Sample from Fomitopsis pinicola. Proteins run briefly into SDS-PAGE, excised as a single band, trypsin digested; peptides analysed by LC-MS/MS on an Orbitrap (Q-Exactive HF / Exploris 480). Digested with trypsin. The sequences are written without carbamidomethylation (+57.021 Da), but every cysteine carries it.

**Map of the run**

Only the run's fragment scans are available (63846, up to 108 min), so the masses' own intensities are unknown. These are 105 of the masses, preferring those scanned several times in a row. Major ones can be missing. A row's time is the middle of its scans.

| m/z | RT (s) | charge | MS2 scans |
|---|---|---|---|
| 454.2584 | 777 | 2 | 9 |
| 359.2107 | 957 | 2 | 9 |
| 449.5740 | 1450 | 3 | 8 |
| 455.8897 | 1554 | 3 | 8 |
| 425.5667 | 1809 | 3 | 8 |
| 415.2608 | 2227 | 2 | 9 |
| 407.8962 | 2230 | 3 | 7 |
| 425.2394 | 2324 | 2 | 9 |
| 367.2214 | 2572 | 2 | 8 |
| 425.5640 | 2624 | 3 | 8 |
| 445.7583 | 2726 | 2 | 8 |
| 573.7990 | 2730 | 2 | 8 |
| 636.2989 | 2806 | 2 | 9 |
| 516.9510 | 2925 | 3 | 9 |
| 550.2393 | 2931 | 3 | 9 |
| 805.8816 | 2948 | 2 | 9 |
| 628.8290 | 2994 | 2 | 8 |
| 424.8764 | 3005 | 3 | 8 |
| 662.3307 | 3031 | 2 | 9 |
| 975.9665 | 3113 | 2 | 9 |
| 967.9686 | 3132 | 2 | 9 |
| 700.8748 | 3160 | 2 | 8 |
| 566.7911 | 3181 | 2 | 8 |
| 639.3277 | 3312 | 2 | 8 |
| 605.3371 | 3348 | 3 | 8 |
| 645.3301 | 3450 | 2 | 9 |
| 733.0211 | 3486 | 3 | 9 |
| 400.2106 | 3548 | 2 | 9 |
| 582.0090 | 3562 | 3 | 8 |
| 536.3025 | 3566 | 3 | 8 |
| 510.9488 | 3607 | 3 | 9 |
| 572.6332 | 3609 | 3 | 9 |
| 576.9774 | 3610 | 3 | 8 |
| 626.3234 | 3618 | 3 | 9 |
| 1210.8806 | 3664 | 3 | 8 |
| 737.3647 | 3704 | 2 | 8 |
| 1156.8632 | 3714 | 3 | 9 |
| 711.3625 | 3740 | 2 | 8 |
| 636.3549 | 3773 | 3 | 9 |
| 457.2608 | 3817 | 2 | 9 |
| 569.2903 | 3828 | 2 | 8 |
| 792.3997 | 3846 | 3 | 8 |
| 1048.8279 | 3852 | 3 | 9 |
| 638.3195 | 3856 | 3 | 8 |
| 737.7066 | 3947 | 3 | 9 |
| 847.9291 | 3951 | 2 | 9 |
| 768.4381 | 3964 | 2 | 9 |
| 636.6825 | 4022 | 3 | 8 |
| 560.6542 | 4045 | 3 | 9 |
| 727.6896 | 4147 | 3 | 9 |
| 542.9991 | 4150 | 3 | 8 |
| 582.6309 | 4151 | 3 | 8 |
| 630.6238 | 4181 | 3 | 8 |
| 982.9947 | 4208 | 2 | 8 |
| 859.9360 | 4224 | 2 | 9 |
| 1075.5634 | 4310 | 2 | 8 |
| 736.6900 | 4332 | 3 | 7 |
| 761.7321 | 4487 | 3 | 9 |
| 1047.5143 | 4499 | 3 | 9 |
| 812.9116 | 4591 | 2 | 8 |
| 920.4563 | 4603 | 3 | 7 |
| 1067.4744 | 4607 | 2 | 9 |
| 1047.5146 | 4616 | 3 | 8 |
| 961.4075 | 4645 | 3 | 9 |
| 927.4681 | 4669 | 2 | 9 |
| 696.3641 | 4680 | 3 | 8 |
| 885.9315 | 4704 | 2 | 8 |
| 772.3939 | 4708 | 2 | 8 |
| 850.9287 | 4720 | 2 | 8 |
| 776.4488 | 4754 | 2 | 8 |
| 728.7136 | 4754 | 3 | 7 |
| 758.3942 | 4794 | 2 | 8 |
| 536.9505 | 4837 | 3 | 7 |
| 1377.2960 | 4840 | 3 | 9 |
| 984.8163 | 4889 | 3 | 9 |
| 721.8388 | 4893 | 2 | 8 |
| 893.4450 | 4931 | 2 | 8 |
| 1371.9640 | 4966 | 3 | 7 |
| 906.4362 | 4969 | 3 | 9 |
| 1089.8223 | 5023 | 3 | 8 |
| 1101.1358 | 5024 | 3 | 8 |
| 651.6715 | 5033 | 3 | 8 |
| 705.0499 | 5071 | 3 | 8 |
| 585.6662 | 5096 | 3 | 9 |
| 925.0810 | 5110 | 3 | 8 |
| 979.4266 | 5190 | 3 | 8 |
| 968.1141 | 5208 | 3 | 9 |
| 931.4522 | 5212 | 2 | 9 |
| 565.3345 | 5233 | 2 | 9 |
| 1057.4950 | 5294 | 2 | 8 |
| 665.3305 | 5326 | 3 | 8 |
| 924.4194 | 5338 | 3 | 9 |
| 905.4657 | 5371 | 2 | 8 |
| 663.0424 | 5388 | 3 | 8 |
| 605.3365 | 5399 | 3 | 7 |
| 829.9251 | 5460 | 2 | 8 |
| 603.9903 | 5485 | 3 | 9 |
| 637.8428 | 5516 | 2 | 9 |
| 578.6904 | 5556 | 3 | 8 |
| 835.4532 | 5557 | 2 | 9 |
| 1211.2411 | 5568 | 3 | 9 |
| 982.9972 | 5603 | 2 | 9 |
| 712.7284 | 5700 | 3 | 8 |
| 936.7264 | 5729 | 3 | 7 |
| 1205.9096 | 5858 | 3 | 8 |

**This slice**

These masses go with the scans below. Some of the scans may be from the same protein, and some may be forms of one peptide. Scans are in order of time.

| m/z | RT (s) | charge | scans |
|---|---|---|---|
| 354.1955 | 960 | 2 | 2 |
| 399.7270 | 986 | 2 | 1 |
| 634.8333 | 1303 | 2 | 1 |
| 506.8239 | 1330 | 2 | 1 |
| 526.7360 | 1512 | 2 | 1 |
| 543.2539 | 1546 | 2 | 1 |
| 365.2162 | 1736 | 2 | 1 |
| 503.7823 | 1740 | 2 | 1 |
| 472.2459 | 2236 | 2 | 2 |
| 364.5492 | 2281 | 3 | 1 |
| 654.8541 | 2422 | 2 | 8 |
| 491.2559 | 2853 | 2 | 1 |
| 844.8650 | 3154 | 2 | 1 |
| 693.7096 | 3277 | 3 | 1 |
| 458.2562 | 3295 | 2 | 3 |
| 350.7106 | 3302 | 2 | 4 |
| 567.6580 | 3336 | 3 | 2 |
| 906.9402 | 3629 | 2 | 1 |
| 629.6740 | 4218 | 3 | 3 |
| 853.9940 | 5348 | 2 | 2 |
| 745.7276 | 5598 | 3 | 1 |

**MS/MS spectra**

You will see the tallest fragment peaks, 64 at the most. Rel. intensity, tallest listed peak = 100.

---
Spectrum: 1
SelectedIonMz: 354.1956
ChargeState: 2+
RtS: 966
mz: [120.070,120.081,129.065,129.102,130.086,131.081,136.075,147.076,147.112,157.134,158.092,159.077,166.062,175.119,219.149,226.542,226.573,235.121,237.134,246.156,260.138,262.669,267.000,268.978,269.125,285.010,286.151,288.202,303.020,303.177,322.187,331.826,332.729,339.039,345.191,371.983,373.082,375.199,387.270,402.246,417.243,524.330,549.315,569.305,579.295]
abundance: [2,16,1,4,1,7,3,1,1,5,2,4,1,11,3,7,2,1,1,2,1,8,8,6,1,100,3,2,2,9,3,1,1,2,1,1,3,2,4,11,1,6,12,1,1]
Proposed peptides: {"SAVFAGR": "toss-up, 55%", "another sequence or form": "toss-up, 45%"}
Peaks accounted for: 120.081 is imm F; 131.081 is a2; 158.092 is y1-17; 159.077 is b2; 175.119 is y1; 286.151 is y3-17; 303.177 is y3; 345.191 is precursor-18^2; 549.315 is y5

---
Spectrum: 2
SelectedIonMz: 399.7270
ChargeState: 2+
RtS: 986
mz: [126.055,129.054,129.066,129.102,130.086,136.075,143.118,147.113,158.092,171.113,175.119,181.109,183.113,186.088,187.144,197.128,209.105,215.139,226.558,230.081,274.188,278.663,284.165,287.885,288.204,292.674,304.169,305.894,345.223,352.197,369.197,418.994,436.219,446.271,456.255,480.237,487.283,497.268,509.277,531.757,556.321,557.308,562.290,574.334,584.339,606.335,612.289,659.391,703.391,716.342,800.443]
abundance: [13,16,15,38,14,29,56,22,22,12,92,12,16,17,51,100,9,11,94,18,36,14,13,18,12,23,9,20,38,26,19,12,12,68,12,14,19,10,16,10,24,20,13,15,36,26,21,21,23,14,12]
Proposed peptides: unassigned

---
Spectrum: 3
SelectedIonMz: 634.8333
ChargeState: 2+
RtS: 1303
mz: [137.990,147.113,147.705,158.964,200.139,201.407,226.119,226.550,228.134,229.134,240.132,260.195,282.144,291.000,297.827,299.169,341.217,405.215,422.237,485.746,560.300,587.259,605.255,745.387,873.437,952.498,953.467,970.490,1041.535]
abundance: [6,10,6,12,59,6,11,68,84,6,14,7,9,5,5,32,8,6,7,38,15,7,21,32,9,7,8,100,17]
Proposed peptides: {"NLAPQGQGGGELK": "near certain, 99%"}
Peaks accounted for: 147.113 is y1; 200.139 is a2; 226.119 is internal PQ; 228.134 is b2; 260.195 is y2; 282.144 is b3-17; 299.169 is b3; 485.746 is y10^2; 560.300 is y6; 745.387 is y8; 873.437 is y9; 953.467 is y10-17; 970.490 is y10; 1041.535 is y11

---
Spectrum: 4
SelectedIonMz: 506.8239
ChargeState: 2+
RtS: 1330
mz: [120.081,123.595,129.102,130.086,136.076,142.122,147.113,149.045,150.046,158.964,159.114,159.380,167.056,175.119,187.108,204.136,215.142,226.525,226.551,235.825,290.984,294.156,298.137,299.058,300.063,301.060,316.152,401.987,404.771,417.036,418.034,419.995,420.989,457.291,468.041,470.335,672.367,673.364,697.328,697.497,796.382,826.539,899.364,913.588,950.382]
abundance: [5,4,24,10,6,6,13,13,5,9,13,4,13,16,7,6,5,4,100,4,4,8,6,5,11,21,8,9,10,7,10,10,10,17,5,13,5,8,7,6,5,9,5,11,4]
Proposed peptides: {"VSEVKPLLK": "near certain, 99%"}
Peaks accounted for: 129.102 is y1-18; 130.086 is y1-17; 147.113 is y1; 159.114 is a2; 187.108 is b2; 298.137 is b3-18; 316.152 is b3; 404.771 is y7-18^2; 457.291 is y8^2; 470.335 is y4; 697.497 is y6; 826.539 is y7

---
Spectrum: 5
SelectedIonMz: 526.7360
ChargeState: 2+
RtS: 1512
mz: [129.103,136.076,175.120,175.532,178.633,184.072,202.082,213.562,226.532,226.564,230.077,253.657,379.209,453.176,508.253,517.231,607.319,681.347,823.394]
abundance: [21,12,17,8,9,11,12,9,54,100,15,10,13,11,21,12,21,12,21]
Proposed peptides: {"NDSEVEGFR": "near certain, 99%"}
Peaks accounted for: 175.120 is y1; 202.082 is a2; 230.077 is b2; 379.209 is y3; 508.253 is y4; 607.319 is y5; 823.394 is y7

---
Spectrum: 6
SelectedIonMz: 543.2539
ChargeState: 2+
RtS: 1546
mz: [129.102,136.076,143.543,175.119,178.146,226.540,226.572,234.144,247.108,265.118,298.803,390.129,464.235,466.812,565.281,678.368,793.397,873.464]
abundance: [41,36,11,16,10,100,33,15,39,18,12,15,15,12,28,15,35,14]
Proposed peptides: {"EYDLTETSK": "near certain, 98%"}
Peaks accounted for: 129.102 is y1-18; 136.076 is imm Y; 234.144 is y2; 265.118 is a2; 390.129 is b3-18; 464.235 is y4; 565.281 is y5; 678.368 is y6; 793.397 is y7

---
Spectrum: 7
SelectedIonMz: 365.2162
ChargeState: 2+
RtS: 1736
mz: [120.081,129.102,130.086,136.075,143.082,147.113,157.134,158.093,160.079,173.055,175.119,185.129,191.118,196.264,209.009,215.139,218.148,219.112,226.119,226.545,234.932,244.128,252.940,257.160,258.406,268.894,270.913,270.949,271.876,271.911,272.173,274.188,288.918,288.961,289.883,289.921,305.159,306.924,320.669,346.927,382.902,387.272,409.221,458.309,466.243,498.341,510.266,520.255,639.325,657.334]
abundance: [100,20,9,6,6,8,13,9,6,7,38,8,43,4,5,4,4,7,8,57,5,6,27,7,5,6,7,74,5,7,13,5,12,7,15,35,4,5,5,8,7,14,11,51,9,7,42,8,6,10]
Proposed peptides: {"DGVALVR": "near certain, 98%"}
Peaks accounted for: 158.093 is y1-17; 173.055 is b2; 175.119 is y1; 244.128 is a3; 257.160 is y2-17; 274.188 is y2; 387.272 is y3; 458.309 is y4

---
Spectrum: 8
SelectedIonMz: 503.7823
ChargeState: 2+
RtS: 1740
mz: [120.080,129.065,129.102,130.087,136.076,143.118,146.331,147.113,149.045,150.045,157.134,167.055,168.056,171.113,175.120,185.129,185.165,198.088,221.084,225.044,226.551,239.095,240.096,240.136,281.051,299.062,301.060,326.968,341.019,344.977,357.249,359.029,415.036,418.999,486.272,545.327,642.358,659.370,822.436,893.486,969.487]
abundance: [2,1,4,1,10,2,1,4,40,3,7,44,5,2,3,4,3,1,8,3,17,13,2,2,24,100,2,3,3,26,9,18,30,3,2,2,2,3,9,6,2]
Proposed peptides: {"IAYNSTPLK": "very likely, 90%"}
Peaks accounted for: 129.102 is y1-18; 130.087 is y1-17; 136.076 is imm Y; 147.113 is y1; 157.134 is a2; 185.129 is b2; 357.249 is y3; 545.327 is y5; 659.370 is y6; 822.436 is y7

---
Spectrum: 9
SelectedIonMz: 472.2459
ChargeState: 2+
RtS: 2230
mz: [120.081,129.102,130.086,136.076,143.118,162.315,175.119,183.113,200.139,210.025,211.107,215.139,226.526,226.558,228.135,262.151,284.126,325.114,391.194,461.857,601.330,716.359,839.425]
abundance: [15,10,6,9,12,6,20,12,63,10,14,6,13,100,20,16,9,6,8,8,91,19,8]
Proposed peptides: {"NLDPLESR": "near certain, 99%"}
Peaks accounted for: 175.119 is y1; 200.139 is a2; 211.107 is b2-17; 228.135 is b2; 262.151 is y2; 391.194 is y3; 601.330 is y5; 716.359 is y6

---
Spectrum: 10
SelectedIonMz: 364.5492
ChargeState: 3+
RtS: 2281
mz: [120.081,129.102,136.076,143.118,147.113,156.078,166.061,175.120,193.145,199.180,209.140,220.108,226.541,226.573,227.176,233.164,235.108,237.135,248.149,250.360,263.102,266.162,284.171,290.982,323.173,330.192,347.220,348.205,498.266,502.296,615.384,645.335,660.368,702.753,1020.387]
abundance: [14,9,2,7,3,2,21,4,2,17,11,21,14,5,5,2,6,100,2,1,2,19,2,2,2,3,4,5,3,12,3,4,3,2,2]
Proposed peptides: not identified

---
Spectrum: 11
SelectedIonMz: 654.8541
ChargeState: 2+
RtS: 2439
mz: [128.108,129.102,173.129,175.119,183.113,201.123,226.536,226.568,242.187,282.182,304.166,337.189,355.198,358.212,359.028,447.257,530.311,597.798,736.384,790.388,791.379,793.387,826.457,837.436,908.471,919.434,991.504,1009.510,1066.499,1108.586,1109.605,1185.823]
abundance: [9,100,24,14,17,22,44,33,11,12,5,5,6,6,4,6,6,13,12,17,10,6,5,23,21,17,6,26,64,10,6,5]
Proposed peptides: unknown

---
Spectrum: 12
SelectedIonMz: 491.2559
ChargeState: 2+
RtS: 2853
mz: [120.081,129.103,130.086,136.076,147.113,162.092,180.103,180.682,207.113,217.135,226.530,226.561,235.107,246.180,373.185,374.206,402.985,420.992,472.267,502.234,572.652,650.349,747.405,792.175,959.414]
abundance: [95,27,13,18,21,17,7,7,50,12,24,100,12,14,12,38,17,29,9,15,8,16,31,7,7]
Proposed peptides: {"FSPFQEVK": "near certain, 98%"}
Peaks accounted for: 120.081 is imm F; 129.103 is y1-18; 130.086 is y1-17; 147.113 is y1; 207.113 is a2; 235.107 is b2; 246.180 is y2; 373.185 is internal PFQ; 374.206 is y6^2; 650.349 is y5; 747.405 is y6

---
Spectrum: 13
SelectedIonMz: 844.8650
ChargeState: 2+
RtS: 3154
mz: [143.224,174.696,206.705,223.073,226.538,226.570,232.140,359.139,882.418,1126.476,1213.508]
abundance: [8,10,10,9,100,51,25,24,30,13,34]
Proposed peptides: {"SGMTVSDEPGFYADGR": "very likely, 90%"}
Peaks accounted for: 232.140 is y2; 359.139 is b4-18; 882.418 is y8; 1126.476 is y10; 1213.508 is y11

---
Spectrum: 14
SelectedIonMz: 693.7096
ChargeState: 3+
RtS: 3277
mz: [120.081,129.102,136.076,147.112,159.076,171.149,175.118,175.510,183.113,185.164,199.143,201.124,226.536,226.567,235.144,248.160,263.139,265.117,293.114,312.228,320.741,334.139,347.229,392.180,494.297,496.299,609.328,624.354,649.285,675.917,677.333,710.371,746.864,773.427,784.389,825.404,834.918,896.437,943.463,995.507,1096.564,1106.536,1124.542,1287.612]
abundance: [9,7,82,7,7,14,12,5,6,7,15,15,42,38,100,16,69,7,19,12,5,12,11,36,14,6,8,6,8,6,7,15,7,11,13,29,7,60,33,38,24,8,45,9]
Proposed peptides: {"VVIVTGGNSGVGCAAIQHLAR": "very likely, 90%"}
Peaks accounted for: 171.149 is a2; 175.118 is y1; 199.143 is b2; 312.228 is b3; 496.299 is y4; 624.354 is y5; 784.389 is y16^2; 834.918 is y17^2; 1096.564 is y10
Probably mixed in: VYEVADTDFVTK, charge 2, m/z 693.84; its peaks: 147.112 is y1; 248.160 is y2; 263.139 is b2; 347.229 is y3; 392.180 is b3; 494.297 is y4; 710.371 is y6; 896.437 is y8; 995.507 is y9; 1124.542 is y10; 1287.612 is y11

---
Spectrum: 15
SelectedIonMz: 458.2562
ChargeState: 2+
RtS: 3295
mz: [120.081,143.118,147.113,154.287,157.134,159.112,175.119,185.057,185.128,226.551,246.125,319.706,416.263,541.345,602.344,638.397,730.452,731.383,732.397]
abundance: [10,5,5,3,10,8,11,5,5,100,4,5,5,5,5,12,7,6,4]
Proposed peptides: {"ALEWLQR": "very likely, 95%"}
Peaks accounted for: 157.134 is a2; 175.119 is y1; 185.128 is b2; 416.263 is y3; 602.344 is y4; 731.383 is y5

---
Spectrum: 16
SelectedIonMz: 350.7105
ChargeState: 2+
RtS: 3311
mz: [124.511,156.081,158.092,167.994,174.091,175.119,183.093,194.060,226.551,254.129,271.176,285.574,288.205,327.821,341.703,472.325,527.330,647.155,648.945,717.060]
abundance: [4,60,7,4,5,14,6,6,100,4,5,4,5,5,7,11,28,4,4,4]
Proposed peptides: unknown

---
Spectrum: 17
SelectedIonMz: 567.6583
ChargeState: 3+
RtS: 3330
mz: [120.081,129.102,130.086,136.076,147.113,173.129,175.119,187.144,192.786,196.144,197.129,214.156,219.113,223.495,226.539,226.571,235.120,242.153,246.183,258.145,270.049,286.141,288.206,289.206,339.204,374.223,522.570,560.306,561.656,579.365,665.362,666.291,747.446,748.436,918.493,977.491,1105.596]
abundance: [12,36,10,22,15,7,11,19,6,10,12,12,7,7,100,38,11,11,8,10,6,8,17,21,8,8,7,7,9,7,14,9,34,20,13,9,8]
Proposed peptides: {"QIIQLKDDPQLYVK": "very likely, 90%"}
Peaks accounted for: 129.102 is y1-18; 130.086 is y1-17; 136.076 is imm Y; 147.113 is y1; 214.156 is a2; 242.153 is b2; 246.183 is y2; 339.204 is internal PQL; 374.223 is y6^2; 561.656 is precursor-18^3; 579.365 is b5-17; 665.362 is y11-17^2; 747.446 is y6; 977.491 is y8; 1105.596 is y9

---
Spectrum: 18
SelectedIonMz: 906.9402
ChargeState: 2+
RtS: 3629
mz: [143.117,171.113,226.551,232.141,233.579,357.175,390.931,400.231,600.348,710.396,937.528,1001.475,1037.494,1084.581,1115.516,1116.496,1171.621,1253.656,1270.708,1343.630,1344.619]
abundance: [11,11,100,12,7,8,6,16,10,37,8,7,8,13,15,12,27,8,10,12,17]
Proposed peptides: {"GIADIDINNDGDAPTVGR": "very likely, 90%"}
Peaks accounted for: 143.117 is a2; 171.113 is b2; 232.141 is y2; 357.175 is b4; 600.348 is y6; 1001.475 is y10; 1115.516 is y11; 1343.630 is y13
Probably mixed in: TANEQVSFQVPNVPAGR, charge 2, m/z 907.46; its peaks: 400.231 is y4; 710.396 is y7; 937.528 is y9; 1171.621 is y11

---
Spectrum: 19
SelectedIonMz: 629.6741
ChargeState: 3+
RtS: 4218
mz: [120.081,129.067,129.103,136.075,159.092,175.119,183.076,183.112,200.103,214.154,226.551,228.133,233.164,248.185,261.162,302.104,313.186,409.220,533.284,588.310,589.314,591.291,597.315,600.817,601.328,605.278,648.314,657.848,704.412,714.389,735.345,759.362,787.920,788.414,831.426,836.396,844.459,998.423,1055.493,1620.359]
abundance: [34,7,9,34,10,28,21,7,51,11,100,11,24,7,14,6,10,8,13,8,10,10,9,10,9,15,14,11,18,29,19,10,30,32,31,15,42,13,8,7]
Proposed peptides: {"AQLFLNPTQVTDDLRR": "very likely, 90%"}
Peaks accounted for: 120.081 is imm F; 175.119 is y1; 183.076 is b2-17; 200.103 is b2; 313.186 is b3; 600.817 is y10^2; 657.848 is y11^2; 714.389 is y12^2; 787.920 is y13^2; 844.459 is y14^2

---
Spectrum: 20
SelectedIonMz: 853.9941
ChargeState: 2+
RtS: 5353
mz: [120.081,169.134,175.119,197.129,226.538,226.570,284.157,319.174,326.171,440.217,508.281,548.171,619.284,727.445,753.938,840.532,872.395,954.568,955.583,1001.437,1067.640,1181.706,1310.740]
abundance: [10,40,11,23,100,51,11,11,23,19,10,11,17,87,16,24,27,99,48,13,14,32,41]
Proposed peptides: {"LSPVENINLPAALLSR": "near certain, 99%"}
Peaks accounted for: 169.134 is internal PV-28; 175.119 is y1; 197.129 is internal PV; 326.171 is internal PVE; 440.217 is internal PVEN; 508.281 is b5-18; 727.445 is y7; 753.938 is y14^2; 840.532 is y8; 954.568 is y9; 1067.640 is y10; 1181.706 is y11; 1310.740 is y12

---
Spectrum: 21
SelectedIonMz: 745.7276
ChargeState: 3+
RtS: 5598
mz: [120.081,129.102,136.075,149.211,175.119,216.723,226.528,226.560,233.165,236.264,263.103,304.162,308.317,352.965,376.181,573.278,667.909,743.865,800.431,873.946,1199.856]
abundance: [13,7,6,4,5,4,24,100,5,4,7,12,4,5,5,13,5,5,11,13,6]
Proposed peptides: {"FDLLFLILDKPTRDEDER": "very likely, 90%"}
Peaks accounted for: 120.081 is imm F; 175.119 is y1; 263.103 is b2; 304.162 is y2; 376.181 is b3; 573.278 is y9^2; 743.865 is y12^2; 800.431 is y13^2; 873.946 is y14^2

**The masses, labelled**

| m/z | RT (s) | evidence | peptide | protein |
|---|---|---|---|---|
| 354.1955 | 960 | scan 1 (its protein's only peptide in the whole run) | SAVFAGR (uncertain) | Uncharacterized protein (A0A165PHN5), if the peptide is right (rests on one peptide) |
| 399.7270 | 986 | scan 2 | unassigned | - |
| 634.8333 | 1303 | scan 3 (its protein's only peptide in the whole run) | NLAPQGQGGGELK | Superoxide dismutase (A0A165RUU2) (rests on one peptide) |
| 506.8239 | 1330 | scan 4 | VSEVKPLLK | MCM7 |
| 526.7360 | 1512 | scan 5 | NDSEVEGFR | Creatinase/aminopeptidase (S8DQN6) |
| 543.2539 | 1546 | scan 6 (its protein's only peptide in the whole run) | EYDLTETSK | Inorganic phosphate transporter (S8DLZ6) (rests on one peptide) |
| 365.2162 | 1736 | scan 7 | DGVALVR | Creatinase/aminopeptidase (S8DQN6) |
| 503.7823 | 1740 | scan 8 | IAYNSTPLK | Creatinase/aminopeptidase (S8DQN6) |
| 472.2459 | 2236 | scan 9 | NLDPLESR | Creatinase/aminopeptidase (S8DQN6) |
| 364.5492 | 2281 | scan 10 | unassigned | - |
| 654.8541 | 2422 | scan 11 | unassigned | - |
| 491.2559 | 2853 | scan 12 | FSPFQEVK | MCM7 |
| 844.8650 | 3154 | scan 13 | SGMTVSDEPGFYADGR | Creatinase/aminopeptidase (S8DQN6) |
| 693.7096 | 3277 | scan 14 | VVIVTGGNSGVGCAAIQHLAR | NAD-binding protein (S8EUB9) |
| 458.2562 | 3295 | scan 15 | ALEWLQR | Creatinase/aminopeptidase (S8DQN6) |
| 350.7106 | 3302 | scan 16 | unassigned | - |
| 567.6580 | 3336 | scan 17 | QIIQLKDDPQLYVK | MCM7 |
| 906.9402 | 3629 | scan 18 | GIADIDINNDGDAPTVGR | MCM7 |
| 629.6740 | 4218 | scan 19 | AQLFLNPTQVTDDLRR | Creatinase/aminopeptidase (S8DQN6) |
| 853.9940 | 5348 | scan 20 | LSPVENINLPAALLSR | MCM7 |
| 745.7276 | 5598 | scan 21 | FDLLFLILDKPTRDEDER | MCM7 |

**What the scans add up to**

- Scans 4, 12, 17, 18, 20 and 21: 6 peptides of DNA replication licensing factor MCM7 (MCM7, S8F568, Fomitopsis schrenkii). These scans cover residues 36-53, 190-198, 250-257, 343-356 and 521-554 of its 791 residues.
- Scans 5, 7, 8, 9, 13, 15 and 19: 7 peptides of Creatinase/aminopeptidase (FOMPIDRAFT_1025722, S8DQN6, Fomitopsis schrenkii). These scans cover residues 136-143, 234-249, 323-331, 337-343, 509-533 and 608-614 of its 620 residues.